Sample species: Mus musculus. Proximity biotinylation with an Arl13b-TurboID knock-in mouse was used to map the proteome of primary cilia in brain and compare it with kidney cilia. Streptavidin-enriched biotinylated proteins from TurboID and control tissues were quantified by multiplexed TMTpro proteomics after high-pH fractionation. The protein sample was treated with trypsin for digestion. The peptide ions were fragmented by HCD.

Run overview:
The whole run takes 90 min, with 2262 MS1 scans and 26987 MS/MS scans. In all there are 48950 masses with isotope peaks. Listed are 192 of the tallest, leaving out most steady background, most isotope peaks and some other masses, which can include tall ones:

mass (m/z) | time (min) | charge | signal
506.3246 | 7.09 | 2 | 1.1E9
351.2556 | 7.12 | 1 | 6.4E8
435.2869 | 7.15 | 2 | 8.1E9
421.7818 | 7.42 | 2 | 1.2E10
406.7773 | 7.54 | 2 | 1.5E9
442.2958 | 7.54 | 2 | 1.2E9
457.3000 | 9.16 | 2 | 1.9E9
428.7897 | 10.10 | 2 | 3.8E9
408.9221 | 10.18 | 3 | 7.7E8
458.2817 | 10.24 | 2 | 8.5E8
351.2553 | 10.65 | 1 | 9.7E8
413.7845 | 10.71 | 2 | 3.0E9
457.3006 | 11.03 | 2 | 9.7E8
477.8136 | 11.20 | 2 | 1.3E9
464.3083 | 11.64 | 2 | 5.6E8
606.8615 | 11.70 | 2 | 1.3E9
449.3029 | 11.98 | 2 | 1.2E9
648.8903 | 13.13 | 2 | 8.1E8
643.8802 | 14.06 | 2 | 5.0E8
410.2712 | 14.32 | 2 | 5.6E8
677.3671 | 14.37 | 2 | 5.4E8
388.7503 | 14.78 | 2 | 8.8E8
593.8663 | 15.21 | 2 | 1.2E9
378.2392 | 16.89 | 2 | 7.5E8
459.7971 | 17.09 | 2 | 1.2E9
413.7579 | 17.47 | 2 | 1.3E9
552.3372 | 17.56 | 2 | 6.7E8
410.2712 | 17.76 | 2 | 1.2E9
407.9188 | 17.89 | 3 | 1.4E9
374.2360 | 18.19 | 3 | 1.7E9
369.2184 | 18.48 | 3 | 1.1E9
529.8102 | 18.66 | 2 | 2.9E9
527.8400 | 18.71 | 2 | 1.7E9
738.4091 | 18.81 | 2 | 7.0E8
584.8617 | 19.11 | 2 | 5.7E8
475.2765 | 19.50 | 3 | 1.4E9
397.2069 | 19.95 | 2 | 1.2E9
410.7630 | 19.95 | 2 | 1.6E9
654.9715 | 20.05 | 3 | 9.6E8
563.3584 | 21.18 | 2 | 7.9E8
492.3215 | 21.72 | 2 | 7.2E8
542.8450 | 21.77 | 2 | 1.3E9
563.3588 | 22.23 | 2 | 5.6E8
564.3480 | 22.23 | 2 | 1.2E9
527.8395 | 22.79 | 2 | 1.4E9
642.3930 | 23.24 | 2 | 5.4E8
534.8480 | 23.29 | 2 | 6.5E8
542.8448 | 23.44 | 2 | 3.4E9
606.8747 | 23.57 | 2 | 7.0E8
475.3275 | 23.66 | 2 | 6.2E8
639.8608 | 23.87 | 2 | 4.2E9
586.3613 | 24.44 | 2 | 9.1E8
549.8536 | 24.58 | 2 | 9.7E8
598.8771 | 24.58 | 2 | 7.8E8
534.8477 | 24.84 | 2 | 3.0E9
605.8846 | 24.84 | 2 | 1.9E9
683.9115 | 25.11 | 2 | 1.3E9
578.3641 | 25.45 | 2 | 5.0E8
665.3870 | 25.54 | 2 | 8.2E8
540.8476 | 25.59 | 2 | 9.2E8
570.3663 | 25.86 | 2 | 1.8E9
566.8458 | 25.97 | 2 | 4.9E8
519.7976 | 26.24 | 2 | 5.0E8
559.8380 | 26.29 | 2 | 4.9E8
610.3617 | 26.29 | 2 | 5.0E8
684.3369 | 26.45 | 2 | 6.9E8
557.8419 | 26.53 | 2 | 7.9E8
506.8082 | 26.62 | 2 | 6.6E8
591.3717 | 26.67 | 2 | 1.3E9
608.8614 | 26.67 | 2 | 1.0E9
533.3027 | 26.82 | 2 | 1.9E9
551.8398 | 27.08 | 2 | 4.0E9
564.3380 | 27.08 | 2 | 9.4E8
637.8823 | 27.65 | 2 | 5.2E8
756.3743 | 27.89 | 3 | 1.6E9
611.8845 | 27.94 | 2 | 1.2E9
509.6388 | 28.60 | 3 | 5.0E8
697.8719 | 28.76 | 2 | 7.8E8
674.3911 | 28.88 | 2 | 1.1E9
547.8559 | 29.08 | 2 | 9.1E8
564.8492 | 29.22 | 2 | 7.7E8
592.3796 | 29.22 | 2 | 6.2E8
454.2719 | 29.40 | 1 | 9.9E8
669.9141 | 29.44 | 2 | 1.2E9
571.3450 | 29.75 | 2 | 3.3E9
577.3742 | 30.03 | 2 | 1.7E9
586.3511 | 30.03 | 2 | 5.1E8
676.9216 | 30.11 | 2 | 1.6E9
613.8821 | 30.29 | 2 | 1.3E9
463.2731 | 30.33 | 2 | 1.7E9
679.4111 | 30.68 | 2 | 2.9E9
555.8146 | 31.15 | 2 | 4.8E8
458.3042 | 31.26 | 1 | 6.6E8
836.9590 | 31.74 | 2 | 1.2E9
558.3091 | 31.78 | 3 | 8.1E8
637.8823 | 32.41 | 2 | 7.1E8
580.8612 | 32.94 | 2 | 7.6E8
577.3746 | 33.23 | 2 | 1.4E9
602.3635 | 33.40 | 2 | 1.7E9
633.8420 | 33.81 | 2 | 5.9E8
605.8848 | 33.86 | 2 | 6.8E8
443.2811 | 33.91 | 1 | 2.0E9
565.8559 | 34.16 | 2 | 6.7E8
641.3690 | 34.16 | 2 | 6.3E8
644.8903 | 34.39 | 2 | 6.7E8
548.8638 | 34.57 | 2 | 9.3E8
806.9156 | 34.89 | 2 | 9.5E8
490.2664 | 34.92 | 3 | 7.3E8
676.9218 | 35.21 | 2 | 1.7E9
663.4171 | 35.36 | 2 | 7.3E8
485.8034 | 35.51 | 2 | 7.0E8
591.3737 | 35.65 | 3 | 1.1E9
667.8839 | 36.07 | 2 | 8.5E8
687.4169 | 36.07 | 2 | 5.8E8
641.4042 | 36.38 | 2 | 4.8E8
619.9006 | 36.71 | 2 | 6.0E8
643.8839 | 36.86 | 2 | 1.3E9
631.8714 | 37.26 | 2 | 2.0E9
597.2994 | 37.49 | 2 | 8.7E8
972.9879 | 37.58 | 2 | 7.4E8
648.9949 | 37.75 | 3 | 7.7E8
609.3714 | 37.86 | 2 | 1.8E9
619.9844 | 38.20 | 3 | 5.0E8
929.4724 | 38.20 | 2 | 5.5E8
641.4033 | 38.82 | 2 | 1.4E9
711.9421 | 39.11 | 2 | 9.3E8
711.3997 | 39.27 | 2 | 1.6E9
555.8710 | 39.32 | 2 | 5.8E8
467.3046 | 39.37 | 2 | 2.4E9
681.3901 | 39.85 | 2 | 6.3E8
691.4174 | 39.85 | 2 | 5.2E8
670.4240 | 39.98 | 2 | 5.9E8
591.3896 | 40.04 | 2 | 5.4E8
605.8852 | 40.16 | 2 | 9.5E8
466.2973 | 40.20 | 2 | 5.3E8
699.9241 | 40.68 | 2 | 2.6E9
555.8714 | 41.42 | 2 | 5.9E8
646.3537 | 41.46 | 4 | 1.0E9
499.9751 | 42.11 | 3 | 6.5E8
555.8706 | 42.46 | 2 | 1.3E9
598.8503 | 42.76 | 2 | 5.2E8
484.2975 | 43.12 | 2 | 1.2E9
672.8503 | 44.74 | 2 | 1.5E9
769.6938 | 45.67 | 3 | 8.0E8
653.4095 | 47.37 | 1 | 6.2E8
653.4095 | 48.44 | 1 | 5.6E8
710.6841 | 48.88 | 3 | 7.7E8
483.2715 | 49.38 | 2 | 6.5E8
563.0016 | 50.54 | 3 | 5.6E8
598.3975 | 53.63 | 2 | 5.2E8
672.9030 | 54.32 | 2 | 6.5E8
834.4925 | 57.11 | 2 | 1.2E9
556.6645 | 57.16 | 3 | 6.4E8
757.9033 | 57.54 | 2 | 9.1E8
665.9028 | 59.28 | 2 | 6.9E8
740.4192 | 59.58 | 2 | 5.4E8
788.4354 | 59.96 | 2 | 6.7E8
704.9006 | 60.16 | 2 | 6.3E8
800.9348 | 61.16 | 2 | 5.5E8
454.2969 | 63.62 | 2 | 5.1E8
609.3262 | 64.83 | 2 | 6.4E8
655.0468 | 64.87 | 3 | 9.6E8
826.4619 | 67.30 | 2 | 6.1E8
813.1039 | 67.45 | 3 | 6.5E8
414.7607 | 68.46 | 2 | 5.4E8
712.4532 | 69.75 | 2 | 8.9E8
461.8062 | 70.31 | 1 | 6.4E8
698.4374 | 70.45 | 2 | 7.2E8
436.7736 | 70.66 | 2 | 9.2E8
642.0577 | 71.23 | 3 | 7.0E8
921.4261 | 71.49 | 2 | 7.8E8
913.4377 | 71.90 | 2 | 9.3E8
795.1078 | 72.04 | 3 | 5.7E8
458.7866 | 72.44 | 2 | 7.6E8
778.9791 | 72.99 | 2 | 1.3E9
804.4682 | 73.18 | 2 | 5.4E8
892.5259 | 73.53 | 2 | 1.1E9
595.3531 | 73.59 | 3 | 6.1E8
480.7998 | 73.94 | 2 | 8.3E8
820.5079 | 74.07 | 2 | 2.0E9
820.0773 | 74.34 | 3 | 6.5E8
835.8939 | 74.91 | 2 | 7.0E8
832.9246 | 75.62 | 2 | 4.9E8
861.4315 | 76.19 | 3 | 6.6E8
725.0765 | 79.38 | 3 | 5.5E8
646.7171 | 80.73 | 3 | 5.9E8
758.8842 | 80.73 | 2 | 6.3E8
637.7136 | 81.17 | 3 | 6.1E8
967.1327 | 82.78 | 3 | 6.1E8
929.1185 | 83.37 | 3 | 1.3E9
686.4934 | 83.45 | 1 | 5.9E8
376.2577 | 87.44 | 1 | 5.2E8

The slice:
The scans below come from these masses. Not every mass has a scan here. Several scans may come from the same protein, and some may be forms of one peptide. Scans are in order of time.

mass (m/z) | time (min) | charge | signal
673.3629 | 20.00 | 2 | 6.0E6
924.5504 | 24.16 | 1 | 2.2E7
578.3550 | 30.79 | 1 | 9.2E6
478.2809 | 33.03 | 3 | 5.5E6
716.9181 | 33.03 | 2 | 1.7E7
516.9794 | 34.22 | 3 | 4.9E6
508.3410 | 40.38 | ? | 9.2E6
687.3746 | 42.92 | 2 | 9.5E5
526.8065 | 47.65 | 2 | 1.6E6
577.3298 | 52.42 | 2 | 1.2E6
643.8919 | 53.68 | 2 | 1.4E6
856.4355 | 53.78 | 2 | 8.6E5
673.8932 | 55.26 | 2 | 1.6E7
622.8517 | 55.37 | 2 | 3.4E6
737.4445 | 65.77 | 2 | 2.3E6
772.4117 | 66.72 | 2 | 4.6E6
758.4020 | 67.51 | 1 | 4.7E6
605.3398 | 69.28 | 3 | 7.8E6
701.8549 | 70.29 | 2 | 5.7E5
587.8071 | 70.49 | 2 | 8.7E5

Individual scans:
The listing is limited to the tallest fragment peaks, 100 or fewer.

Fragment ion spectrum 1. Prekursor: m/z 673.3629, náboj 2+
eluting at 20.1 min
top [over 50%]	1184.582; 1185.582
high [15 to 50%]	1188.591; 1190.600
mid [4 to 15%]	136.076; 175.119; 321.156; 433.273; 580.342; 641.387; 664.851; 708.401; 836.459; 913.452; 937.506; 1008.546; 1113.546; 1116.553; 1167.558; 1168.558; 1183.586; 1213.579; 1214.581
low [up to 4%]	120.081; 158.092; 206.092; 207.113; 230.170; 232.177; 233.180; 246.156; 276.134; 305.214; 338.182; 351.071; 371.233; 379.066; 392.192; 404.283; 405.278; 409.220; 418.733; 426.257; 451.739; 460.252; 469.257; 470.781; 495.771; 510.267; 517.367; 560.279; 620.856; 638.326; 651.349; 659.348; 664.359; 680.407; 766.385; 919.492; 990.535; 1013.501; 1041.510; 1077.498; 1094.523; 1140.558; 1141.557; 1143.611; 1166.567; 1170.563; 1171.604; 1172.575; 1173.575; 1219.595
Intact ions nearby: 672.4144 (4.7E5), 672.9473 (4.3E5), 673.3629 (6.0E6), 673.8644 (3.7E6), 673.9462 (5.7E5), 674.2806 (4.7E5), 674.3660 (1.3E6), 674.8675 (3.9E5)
Peak annotations: y1 = 175.119, y2 = 338.182, y3 = 409.220, y4 = 510.267, y5 = 638.326, y6 = 766.385, y7 = 913.452, b1 = 433.273, b2 = 580.342, b3 = 708.401, b4 = 836.459, b5 = 937.506, b6 = 1008.546, b7 = 1171.604, y1-NH3 = 158.092, y2-NH3 = 321.156, y3-NH3 = 392.192, b5-H2O = 919.492, b6-H2O = 990.535, a1 = 405.278, a3 = 680.407, a7 = 1143.611, prec-H2O++ = 664.359, prec-NH3++ = 664.851, imm(F) = 120.081, imm(Y) = 136.076, cleaved tag = 305.214
Top hit: [TMTpro]-QFQQTAYR
Conf.: firm, 99%
Other candidates: none

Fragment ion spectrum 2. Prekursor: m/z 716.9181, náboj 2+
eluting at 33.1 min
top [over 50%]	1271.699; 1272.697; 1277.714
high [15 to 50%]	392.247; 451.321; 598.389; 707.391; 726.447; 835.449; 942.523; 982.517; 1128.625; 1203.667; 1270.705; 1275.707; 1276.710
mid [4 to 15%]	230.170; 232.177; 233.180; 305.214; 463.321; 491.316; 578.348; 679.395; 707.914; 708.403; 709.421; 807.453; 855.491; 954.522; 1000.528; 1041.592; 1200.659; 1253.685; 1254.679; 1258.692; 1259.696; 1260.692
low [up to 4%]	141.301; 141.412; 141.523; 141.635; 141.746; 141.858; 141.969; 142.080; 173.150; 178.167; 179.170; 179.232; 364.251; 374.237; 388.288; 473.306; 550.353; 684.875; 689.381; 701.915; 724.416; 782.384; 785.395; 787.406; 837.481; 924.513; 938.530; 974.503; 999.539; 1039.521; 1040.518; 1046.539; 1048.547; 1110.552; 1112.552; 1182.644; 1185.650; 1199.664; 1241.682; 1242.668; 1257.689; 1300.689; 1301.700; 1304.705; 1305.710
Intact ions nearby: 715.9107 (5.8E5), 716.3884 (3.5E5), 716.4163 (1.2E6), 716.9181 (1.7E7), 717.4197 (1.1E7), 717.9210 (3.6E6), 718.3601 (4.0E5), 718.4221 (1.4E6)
Peak annotations: y1 = 451.321, y2 = 598.389, y3 = 726.447, y4 = 855.491, y5 = 942.523, y6 = 1041.592, b1 = 392.247, b2 = 491.316, b3 = 578.348, b4 = 707.391, b5 = 835.449, b6 = 982.517, y3-NH3 = 709.421, y4-H2O = 837.481, y5-H2O = 924.513, b2-H2O = 473.306, b4-H2O = 689.381, a1 = 364.251, a2 = 463.321, a3 = 550.353, a4 = 679.395, a5 = 807.453, a6 = 954.522, prec-H2O++ = 707.914, prec-NH3++ = 708.403, cleaved tag = 305.214
Top hit: [TMTpro]-SVSEQFK[TMTpro]
Conf.: firm, 99%
Other candidates: none

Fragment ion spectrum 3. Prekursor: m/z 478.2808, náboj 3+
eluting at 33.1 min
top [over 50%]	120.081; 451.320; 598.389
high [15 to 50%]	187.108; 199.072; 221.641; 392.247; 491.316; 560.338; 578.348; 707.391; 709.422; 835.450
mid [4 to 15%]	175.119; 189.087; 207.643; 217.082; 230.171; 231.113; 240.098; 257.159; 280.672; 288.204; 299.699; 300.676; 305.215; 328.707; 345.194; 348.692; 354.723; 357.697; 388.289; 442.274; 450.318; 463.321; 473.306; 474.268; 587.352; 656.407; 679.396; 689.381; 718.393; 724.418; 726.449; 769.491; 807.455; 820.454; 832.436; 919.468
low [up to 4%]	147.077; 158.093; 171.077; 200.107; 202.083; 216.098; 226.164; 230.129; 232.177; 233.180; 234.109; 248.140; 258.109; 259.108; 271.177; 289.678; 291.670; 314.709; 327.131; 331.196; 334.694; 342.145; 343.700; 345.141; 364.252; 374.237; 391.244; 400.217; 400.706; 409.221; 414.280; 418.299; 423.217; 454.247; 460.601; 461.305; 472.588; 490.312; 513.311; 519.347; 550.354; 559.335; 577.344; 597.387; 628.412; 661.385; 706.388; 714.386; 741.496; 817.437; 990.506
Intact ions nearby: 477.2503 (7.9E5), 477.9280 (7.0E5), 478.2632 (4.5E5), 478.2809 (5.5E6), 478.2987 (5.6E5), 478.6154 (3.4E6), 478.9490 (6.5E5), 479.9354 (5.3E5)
The same neutral mass as scan 2, at another charge and at about the same time. Shared peaks include that scan's b1, b2, b3, b4, b5, y1, y2 and y3.
Peak annotations: y1 = 451.320, y1++ = 226.164, y2 = 598.389, y2++ = 299.699, y3 = 726.449, b1 = 392.247, b2 = 491.316, b3 = 578.348, b4 = 707.391, b5 = 835.450, y3-NH3 = 709.422, b2-H2O = 473.306, b3-H2O = 560.338, b4-H2O = 689.381, b5-H2O = 817.437, a1 = 364.252, a2 = 463.321, a3 = 550.354, a4 = 679.396, a5 = 807.455, VS internal = 187.108, SE-CO internal = 189.087, SE-H2O internal = 199.072, SE internal = 217.082, EQ-H2O internal = 240.098, EQ internal = 258.109, SEQ-H2O internal = 327.131, SEQ internal = 345.141, imm(F) = 120.081, cleaved tag = 305.215
Top hit: [TMTpro]-SVSEQFK[TMTpro]
Conf.: firm, 98%
Other candidates: none
Probable second peptide in the scan: [TMTpro]-HASNMLGELR (3+, m/z 477.93): y1 = 175.119, y2 = 288.204, y4 = 474.268, b2 = 513.311, y5 = 587.352, b4 = 714.386, y6 = 718.393, y7 = 832.436, y8 = 919.468, y9 = 990.506

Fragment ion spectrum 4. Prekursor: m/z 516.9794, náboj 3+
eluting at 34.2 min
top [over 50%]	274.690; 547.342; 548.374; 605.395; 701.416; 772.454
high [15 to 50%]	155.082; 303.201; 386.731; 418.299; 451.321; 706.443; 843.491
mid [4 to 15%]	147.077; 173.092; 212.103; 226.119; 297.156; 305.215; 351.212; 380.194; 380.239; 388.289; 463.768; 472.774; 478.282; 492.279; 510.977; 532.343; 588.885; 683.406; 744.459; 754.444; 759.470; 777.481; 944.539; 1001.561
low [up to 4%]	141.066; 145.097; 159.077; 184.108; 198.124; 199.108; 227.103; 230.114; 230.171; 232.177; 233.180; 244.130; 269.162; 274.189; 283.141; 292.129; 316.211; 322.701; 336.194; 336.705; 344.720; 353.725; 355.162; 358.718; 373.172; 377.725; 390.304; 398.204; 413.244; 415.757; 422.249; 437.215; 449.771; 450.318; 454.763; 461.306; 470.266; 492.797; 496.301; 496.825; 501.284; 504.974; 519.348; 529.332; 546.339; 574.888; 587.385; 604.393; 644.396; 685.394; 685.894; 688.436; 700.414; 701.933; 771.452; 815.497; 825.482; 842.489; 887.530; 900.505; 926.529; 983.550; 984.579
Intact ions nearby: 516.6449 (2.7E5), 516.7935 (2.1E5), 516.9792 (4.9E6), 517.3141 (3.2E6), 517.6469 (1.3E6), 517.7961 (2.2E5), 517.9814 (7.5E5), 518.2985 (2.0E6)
Peak annotations: y1 = 451.321, y2 = 548.374, y2++ = 274.690, y3 = 605.395, y3++ = 303.201, y4 = 706.443, y4++ = 353.725, y5 = 777.481, b1 = 418.299, b2 = 547.342, b3 = 644.396, b4 = 701.416, b5 = 772.454, b6 = 843.491, b7 = 944.539, b8 = 1001.561, y3-H2O = 587.385, y4-H2O = 688.436, y4-H2O++ = 344.720, y5-H2O = 759.470, y5-H2O++ = 380.239, y6-H2O++ = 415.757, y7-H2O = 887.530, y8-H2O = 984.579, y8-H2O++ = 492.797, b2-H2O = 529.332, b4-H2O = 683.406, b5-H2O = 754.444, b6-H2O = 825.482, b7-H2O = 926.529, b8-H2O = 983.550, a1 = 390.304, a2 = 519.348, a5 = 744.459, a6 = 815.497, prec-H2O+++ = 510.977, TG-H2O internal = 141.066, AT-CO internal = 145.097, PG internal = 155.082, TG internal = 159.077, AT internal = 173.092, EP-CO internal = 199.108, ATG-H2O internal = 212.103, PGA internal = 226.119, EP internal = 227.103, ATG internal = 230.114, AAT internal = 244.130, PGAA internal = 297.156, EPGA internal = 355.162, PGAAT internal = 398.204, cleaved tag = 305.215
Top hit: [TMTpro]-LEPGAATGPK[TMTpro]
Conf.: firm, 99%
Other candidates: none

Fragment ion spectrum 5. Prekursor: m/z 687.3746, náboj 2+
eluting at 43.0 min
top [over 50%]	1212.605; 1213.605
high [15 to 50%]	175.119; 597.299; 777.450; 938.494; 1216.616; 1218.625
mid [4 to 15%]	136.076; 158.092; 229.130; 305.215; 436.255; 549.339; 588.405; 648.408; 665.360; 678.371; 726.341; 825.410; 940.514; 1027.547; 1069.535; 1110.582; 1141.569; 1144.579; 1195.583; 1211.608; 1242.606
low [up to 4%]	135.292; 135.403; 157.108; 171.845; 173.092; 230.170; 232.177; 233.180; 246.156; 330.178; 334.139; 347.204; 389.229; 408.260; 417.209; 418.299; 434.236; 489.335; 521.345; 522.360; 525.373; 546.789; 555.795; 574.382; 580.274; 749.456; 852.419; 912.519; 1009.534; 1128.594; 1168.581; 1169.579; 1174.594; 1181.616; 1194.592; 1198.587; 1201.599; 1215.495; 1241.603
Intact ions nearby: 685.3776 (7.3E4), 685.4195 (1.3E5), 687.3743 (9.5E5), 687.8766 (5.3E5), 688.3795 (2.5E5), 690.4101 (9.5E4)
Peak annotations: y1 = 175.119, y2 = 246.156, y3 = 347.204, y4 = 434.236, y5 = 597.299, y6 = 726.341, y7 = 825.410, y8 = 938.494, b1 = 436.255, b2 = 549.339, b3 = 648.408, b4 = 777.450, b5 = 940.514, b6 = 1027.547, b7 = 1128.594, y1-H2O = 157.108, y1-NH3 = 158.092, y2-NH3 = 229.130, y3-NH3 = 330.178, y4-NH3 = 417.209, y5-NH3 = 580.274, b6-H2O = 1009.534, b7-H2O = 1110.582, b8-H2O = 1181.616, a1 = 408.260, a2 = 521.345, a4 = 749.456, a5 = 912.519, prec-H2O++ = 678.371, imm(Y) = 136.076, cleaved tag = 305.215
Top hit: [TMTpro]-MLVEYSTAR
Conf.: firm, 99%
Other candidates: none

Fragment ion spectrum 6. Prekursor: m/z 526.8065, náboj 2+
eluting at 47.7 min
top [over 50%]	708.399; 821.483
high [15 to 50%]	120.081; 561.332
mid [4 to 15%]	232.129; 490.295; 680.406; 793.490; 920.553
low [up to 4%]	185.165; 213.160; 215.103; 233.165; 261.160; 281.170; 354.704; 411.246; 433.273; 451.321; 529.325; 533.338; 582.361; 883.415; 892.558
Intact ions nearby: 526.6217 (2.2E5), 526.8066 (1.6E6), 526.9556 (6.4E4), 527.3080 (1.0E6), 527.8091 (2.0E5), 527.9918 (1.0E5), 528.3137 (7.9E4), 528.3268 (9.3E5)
Peak annotations: y2 = 232.129, b1 = 433.273, b2 = 490.295, b3 = 561.332, b4 = 708.399, b5 = 821.483, b6 = 920.553, y2-NH3 = 215.103, a3 = 533.338, a4 = 680.406, a5 = 793.490, a6 = 892.558, LV-CO internal = 185.165, LV internal = 213.160, FL-CO internal = 233.165, FL internal = 261.160, imm(F) = 120.081
Top hit: [TMTpro]-QGAFLVN
Conf.: firm, 99%
Other candidates: none

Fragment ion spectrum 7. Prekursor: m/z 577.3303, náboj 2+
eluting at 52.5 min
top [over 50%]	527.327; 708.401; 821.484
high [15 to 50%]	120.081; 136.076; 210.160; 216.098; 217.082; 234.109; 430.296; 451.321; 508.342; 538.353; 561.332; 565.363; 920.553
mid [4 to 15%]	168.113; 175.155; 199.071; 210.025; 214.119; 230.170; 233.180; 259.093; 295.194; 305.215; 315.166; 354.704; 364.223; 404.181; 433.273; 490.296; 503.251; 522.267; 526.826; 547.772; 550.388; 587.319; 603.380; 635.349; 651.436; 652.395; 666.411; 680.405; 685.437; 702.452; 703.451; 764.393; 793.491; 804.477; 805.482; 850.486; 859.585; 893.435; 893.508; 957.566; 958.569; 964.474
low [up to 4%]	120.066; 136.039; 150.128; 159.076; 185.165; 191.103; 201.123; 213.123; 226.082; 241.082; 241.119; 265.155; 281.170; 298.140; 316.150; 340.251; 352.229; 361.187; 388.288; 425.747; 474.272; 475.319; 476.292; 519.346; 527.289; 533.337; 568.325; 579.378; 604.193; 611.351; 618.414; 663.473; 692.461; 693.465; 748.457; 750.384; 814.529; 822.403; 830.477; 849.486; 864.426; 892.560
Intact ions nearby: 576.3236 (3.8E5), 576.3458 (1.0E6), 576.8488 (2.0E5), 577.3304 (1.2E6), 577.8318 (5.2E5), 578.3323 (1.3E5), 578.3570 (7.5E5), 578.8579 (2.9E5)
Against scan 6, the neutral mass is about 101.05 Da heavier. Shared peaks include that scan's b1, b2, b3, b4, b5 and b6.
Peak annotations: y1 = 120.066, y2 = 234.109, b1 = 433.273, b2 = 490.296, b3 = 561.332, b4 = 708.401, b5 = 821.484, b6 = 920.553, y2-H2O = 216.098, y2-NH3 = 217.082, y3-H2O = 315.166, y3-NH3 = 316.150, a3 = 533.337, a4 = 680.405, a5 = 793.491, a6 = 892.560, prec-H2O++ = 568.325, VN internal = 214.119, FLVN internal = 474.272, imm(F) = 120.081, cleaved tag = 305.215
Top hit: [TMTpro]-QGAFLVNT
Conf.: firm, 99%
Other candidates: none

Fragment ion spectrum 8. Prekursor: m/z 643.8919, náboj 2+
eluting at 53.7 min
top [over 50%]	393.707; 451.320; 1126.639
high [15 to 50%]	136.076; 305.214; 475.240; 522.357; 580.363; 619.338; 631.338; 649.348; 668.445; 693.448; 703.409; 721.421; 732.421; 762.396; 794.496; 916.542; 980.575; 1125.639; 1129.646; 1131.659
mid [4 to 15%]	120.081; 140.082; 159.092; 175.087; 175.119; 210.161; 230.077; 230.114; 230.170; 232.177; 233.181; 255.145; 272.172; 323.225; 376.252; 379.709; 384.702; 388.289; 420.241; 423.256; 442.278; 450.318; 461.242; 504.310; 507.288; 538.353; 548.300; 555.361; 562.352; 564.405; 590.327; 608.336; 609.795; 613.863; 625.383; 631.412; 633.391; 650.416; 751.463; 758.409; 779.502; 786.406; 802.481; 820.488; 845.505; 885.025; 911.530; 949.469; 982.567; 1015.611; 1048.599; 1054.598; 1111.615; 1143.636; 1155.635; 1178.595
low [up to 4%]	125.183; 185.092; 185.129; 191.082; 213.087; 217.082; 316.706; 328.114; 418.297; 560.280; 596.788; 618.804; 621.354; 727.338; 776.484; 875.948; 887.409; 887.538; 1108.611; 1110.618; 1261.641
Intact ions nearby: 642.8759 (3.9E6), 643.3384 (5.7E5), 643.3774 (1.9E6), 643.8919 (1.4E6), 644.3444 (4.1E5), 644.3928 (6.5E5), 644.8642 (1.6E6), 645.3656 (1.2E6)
Peak annotations: y1 = 175.119, y2 = 272.172, y4 = 442.278, y5 = 555.361, y6 = 668.445, y8 = 911.530, b1 = 376.252, b2 = 504.310, b3 = 619.338, b4 = 732.421, b5 = 845.505, b6 = 916.542, b7 = 1015.611, y2-NH3 = 255.145, cleaved tag = 305.214
Top hit: [TMTpro]-AQDLLAVPR
Conf.: good, 90%
Other candidates: none

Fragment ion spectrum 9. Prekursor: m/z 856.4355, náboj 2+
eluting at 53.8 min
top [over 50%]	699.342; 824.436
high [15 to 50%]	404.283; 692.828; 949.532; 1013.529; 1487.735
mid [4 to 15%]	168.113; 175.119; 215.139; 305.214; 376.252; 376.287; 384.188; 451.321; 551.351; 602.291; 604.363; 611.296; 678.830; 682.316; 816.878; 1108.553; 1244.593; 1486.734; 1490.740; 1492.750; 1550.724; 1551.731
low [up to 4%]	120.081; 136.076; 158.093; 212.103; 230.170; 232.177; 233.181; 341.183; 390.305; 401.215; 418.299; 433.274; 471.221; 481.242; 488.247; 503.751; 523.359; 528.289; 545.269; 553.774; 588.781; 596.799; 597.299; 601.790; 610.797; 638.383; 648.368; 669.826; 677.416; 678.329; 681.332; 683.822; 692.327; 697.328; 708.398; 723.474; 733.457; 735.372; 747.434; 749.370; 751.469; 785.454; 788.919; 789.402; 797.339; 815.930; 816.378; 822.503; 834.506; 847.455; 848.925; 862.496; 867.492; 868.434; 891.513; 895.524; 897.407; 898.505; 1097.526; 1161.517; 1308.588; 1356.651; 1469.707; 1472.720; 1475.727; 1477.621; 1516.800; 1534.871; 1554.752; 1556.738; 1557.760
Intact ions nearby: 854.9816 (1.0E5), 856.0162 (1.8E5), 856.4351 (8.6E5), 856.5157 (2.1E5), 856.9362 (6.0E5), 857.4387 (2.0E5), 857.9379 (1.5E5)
Peak annotations: y1 = 175.119, y3 = 401.215, y4 = 488.247, y5 = 602.291, y6 = 699.342, y10 = 1161.517, y11 = 1308.588, b1 = 404.283, b2 = 551.351, b3 = 638.383, b4 = 751.469, b5 = 898.505, b6 = 1013.529, y1-NH3 = 158.093, y3-NH3 = 384.188, y4-NH3 = 471.221, y6-H2O = 681.332, y6-NH3 = 682.316, y7-NH3 = 797.339, y8-CH4SO = 897.407, y10-CH4SO = 1097.526, y11-CH4SO = 1244.593, b4-H2O = 733.457, b5-CH4SO = 834.506, b6-CH4SO = 949.532, a1 = 376.287, a2 = 523.359, a4 = 723.474, prec-CH4SO++ = 824.436, imm(F) = 120.081, cleaved tag = 305.214
Top hit: [TMTpro]-VFSLM[Oxidation]DPNSPER
Conf.: firm, 99%
Other candidates: none

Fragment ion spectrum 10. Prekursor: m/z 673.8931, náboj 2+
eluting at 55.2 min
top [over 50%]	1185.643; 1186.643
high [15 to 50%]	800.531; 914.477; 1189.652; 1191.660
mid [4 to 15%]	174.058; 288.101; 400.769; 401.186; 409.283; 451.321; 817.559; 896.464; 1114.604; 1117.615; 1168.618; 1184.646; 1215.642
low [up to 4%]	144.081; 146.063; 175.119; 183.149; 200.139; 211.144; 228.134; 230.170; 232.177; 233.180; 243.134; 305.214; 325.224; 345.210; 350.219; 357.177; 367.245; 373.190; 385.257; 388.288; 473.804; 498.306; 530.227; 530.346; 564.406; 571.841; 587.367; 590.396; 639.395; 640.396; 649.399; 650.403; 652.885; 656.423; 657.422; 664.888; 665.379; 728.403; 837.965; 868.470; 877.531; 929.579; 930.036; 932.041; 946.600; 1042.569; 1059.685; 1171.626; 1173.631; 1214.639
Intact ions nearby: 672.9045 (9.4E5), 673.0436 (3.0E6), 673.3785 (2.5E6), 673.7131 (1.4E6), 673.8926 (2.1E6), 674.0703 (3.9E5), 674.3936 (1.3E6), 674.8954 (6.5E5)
Peak annotations: y1 = 451.321, y4 = 817.559, y4++ = 409.283, y5 = 946.600, y5++ = 473.804, y6 = 1059.685, y6++ = 530.346, y7++ = 587.367, b1 = 174.058, b2 = 288.101, b3 = 401.186, b4 = 530.227, b7 = 896.464, y2-NH3 = 590.396, y4-NH3 = 800.531, y4-NH3++ = 400.769, y5-NH3 = 929.579, a1 = 146.063, a3 = 373.190, a7 = 868.470, prec-H2O++ = 664.888, prec-NH3++ = 665.379, NLE internal = 357.177, PLR internal = 367.245, cleaved tag = 305.214
Top hit: [Acetyl]-MNLEPLRK[TMTpro]
Conf.: firm, 98%
Other candidates: none

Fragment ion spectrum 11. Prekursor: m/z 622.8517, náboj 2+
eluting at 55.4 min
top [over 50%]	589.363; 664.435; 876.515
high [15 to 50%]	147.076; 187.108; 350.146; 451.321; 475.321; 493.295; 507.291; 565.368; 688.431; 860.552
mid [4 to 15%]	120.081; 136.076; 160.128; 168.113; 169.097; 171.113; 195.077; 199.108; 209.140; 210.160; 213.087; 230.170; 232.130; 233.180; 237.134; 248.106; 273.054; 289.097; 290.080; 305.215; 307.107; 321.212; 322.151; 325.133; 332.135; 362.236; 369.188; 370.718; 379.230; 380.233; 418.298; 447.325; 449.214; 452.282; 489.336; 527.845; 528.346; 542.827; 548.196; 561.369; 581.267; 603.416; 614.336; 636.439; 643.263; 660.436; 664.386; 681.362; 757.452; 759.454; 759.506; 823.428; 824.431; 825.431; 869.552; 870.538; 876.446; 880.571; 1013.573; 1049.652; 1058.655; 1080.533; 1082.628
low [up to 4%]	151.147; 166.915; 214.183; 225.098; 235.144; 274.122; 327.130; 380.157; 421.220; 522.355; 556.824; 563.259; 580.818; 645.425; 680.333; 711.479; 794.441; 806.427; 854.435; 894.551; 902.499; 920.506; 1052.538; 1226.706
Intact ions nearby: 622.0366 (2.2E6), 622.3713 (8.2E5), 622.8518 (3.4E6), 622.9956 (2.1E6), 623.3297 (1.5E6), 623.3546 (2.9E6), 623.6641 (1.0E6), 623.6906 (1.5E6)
Peak annotations: y2 = 232.130, y3 = 369.188, y5 = 581.267, y6 = 680.333, b1 = 452.282, b2 = 565.368, b3 = 664.435, b5 = 876.515, b6 = 1013.573, b6++ = 507.291, b7++ = 556.824, y5-H2O = 563.259, a3 = 636.439, prec-NH3++ = 614.336, PDH internal = 350.146, VPDH internal = 449.214, imm(F) = 120.081, cleaved tag = 305.215
Top hit: [TMTpro]-FLVPDHVN
Conf.: good, 95%
Other candidates: none

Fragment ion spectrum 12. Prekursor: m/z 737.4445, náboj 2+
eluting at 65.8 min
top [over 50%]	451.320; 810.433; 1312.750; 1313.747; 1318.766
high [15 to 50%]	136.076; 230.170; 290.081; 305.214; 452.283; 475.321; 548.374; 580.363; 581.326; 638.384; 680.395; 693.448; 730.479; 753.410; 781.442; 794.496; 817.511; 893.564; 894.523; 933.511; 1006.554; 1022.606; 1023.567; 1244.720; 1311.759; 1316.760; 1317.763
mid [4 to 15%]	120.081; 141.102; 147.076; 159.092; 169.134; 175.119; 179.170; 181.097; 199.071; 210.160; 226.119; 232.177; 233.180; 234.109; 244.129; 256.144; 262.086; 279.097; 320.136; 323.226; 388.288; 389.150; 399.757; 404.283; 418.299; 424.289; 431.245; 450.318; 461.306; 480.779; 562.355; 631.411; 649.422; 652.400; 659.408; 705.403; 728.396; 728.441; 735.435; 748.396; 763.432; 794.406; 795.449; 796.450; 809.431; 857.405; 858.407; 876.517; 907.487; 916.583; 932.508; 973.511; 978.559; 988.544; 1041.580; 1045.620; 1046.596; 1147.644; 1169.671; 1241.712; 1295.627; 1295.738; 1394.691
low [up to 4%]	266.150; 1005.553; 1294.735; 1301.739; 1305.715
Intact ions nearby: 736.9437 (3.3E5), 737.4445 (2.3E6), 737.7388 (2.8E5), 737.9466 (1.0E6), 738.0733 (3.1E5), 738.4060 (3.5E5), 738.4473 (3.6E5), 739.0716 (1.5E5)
Peak annotations: y1 = 451.320, y2 = 580.363, y3 = 693.448, y4 = 794.496, y5 = 893.564, y6 = 1022.606, b1 = 452.283, b2 = 581.326, b3 = 680.395, b4 = 781.442, b5 = 894.523, b6 = 1023.567, y2-H2O = 562.355, b4-H2O = 763.432, b5-H2O = 876.517, b6-H2O = 1005.553, a1 = 424.289, a3 = 652.400, prec-H2O++ = 728.441, imm(F) = 120.081, cleaved tag = 305.214
Top hit: [TMTpro]-FEVTLEK[TMTpro]
Conf.: firm, 99%
Other candidates: none

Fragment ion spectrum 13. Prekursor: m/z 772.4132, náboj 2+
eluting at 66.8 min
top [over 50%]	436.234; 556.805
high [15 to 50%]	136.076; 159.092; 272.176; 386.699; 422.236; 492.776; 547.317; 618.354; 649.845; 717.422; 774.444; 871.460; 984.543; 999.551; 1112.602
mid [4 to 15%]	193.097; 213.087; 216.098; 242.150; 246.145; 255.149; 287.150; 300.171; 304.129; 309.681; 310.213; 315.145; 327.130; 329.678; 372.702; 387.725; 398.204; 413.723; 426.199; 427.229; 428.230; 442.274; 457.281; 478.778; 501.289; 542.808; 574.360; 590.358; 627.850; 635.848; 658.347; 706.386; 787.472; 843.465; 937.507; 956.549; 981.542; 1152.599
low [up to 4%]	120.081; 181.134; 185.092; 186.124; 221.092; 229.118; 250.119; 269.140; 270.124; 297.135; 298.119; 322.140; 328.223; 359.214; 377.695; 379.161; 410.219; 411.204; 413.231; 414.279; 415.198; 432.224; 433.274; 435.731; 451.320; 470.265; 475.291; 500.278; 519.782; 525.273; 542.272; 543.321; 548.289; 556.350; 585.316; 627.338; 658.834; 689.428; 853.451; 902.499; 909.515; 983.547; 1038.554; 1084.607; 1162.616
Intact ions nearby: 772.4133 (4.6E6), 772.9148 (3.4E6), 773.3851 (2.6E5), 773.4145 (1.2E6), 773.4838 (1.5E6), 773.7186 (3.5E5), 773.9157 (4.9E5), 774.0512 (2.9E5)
Peak annotations: y2 = 246.145, y3 = 432.224, b1 = 442.274, b2 = 543.321, b3 = 658.347, b5 = 871.460, b5++ = 436.234, b6 = 984.543, b6++ = 492.776, b7 = 1112.602, b7++ = 556.805, b8++ = 649.845, b9++ = 706.386, y2-NH3 = 229.118, y3-NH3 = 415.198, y4-H2O = 542.272, b5-H2O = 853.451, b5-H2O++ = 427.229, b7-NH3++ = 548.289, a1 = 414.279, a5 = 843.465, a6 = 956.549, a7 = 1084.607, IQ internal = 242.150, WL-CO internal = 272.176, QW-CO internal = 287.150, WL internal = 300.171, QW internal = 315.145, IQW internal = 428.230, imm(W) = 159.092
Top hit: [TMTpro]-HTDNVIQWLN
Conf.: firm, 99%
Other candidates: none

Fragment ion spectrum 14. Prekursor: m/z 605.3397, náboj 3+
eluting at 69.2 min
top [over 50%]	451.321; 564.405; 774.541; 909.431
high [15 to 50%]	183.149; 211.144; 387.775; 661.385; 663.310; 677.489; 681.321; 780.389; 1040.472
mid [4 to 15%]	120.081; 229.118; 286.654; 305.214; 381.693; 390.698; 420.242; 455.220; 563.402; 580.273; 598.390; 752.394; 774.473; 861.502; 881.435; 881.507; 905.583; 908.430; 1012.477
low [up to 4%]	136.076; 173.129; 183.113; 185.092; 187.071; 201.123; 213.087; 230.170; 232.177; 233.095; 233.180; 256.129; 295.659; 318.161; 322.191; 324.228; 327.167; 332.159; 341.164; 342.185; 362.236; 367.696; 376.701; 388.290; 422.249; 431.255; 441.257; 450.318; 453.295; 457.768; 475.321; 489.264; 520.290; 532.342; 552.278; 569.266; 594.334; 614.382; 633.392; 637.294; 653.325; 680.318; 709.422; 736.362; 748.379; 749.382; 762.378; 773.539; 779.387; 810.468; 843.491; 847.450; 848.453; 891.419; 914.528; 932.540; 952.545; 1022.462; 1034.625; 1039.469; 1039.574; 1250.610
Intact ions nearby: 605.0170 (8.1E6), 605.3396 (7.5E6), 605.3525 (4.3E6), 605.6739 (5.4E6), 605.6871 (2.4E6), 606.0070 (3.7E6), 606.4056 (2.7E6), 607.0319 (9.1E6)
Peak annotations: y1 = 451.321, y2 = 564.405, y3 = 677.489, y4 = 774.541, y4++ = 387.775, y5 = 905.583, y5++ = 453.295, y6 = 1034.625, b1 = 420.242, b2 = 580.273, b3 = 681.321, b4 = 780.389, b5 = 909.431, b6 = 1040.472, b8 = 1250.610, b3-H2O = 663.310, b4-H2O = 762.378, b5-H2O = 891.419, b6-H2O = 1022.462, a2 = 552.278, a3 = 653.325, a4 = 752.394, a5 = 881.435, a6 = 1012.477, TV-CO internal = 173.129, TV-H2O internal = 183.113, PI-CO internal = 183.149, TV internal = 201.123, PI internal = 211.144, VE internal = 229.118, PIL internal = 324.228, MPI internal = 342.185, cleaved tag = 305.214
Top hit: [TMTpro]-DC[Carbamidomethyl]TVEMPILK[TMTpro]
Conf.: firm, 99%
Other candidates: none

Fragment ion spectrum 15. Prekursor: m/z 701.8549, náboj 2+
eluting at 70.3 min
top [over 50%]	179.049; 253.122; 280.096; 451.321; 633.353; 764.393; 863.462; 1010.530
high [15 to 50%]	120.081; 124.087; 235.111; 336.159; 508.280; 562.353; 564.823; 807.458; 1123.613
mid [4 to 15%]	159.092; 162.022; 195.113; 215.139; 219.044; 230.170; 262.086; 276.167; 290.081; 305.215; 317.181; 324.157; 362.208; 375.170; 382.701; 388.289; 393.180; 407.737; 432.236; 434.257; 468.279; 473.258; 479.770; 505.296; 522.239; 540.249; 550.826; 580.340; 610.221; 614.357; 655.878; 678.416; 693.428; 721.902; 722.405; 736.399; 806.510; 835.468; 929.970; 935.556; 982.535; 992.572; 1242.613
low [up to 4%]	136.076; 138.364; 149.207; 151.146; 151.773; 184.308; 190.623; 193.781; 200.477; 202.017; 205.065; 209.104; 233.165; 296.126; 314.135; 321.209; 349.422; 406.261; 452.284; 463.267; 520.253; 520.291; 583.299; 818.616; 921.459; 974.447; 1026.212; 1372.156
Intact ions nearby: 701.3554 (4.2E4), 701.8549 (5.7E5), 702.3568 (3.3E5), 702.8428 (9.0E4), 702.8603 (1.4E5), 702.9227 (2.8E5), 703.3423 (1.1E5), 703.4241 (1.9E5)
Peak annotations: y1 = 179.049, y2 = 280.096, y3 = 393.180, y4 = 540.249, b1 = 434.257, b2 = 505.296, b3 = 633.353, b4 = 764.393, b5 = 863.462, b6 = 1010.530, b7 = 1123.613, y2-H2O = 262.086, y3-H2O = 375.170, y4-H2O = 522.239, a1 = 406.261, a4 = 736.399, a5 = 835.468, a6 = 982.535, LT internal = 215.139, FLT internal = 362.208, imm(F) = 120.081, cleaved tag = 305.215
Top hit: [TMTpro]-EAQMVFLTC[Carbamidomethyl]
Conf.: firm, 99%
Other candidates: none

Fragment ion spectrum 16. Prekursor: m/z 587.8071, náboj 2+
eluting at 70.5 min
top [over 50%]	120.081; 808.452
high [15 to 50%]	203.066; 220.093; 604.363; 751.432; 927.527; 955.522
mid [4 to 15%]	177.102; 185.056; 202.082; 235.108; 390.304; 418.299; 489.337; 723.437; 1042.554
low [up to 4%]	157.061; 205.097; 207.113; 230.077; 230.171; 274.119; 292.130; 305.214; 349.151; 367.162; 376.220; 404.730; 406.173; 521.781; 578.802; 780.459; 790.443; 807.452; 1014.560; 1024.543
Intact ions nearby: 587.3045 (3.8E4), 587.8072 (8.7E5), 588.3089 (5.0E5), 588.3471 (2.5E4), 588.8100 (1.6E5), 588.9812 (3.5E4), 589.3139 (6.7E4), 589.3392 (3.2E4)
Peak annotations: y2 = 220.093, y3 = 367.162, b1 = 418.299, b2 = 489.337, b3 = 604.363, b4 = 751.432, b5 = 808.452, b6 = 955.522, b7 = 1042.554, y2-H2O = 202.082, y2-NH3 = 203.066, y3-H2O = 349.151, y4-H2O = 406.173, b5-H2O = 790.443, b7-H2O = 1024.543, a1 = 390.304, a4 = 723.437, a5 = 780.459, a6 = 927.527, a7 = 1014.560, prec-H2O++ = 578.802, FG-CO internal = 177.102, FG internal = 205.097, FS-CO internal = 207.113, FS internal = 235.108, GFS-H2O internal = 274.119, GFS internal = 292.130, imm(F) = 120.081, cleaved tag = 305.214
Top hit: [TMTpro]-IADFGFSN
Conf.: firm, 99%
Other candidates: none

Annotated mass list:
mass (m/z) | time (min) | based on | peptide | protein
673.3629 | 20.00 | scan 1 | [TMTpro]-QFQQTAYR | Rasgrf2
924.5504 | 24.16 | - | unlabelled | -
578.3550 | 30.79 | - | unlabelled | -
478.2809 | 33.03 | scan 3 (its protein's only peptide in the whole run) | [TMTpro]-SVSEQFK[TMTpro] | Get3 (rests on one peptide)
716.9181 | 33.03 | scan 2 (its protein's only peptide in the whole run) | [TMTpro]-SVSEQFK[TMTpro] | Get3 (rests on one peptide)
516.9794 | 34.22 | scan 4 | [TMTpro]-LEPGAATGPK[TMTpro] | Pitpnm2
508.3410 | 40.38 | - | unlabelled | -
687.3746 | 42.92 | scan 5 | [TMTpro]-MLVEYSTAR | Get4
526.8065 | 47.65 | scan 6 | [TMTpro]-QGAFLVN | Ctbp1 (or a close relative)
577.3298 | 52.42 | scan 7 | [TMTpro]-QGAFLVNT | Ctbp1
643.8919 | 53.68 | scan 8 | [TMTpro]-AQDLLAVPR | Lrsam1
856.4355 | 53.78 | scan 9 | [TMTpro]-VFSLM[Oxidation]DPNSPER | Get4
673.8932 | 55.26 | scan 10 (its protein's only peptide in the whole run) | [Acetyl]-MNLEPLRK[TMTpro] | Cdc16 (rests on one peptide)
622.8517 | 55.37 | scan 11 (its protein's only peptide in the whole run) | [TMTpro]-FLVPDHVN | Map1lc3a (or a close relative) (rests on one peptide)
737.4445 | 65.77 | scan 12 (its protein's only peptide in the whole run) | [TMTpro]-FEVTLEK[TMTpro] | Vps39 (rests on one peptide)
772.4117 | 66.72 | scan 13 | [TMTpro]-HTDNVIQWLN | Iqgap1
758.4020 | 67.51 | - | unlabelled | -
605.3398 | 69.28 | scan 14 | [TMTpro]-DC[Carbamidomethyl]TVEMPILK[TMTpro] | Ctbp1 (or a close relative)
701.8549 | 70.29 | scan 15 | [TMTpro]-EAQMVFLTC[Carbamidomethyl] | Lrsam1
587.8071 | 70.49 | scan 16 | [TMTpro]-IADFGFSN | Mark2 (or a close relative)

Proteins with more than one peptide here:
- Scans 5 and 9: 2 peptides of Golgi to ER traffic protein 4 homolog (Get4, Q9D1H7). These scans cover residues 111-122 and 178-186 of its 327 residues.
- Scans 6, 7 and 14: 3 peptides of C-terminal-binding protein 1 (Ctbp1, O88712). These scans cover residues 37-46 and 257-264 of its 441 residues. 2 of the peptides could also come from a close relative.
- Scans 8 and 15: 2 peptides of E3 ubiquitin-protein ligase LRSAM1 (Lrsam1, Q80ZI6). These scans cover residues 626-634 and 686-694 of its 727 residues.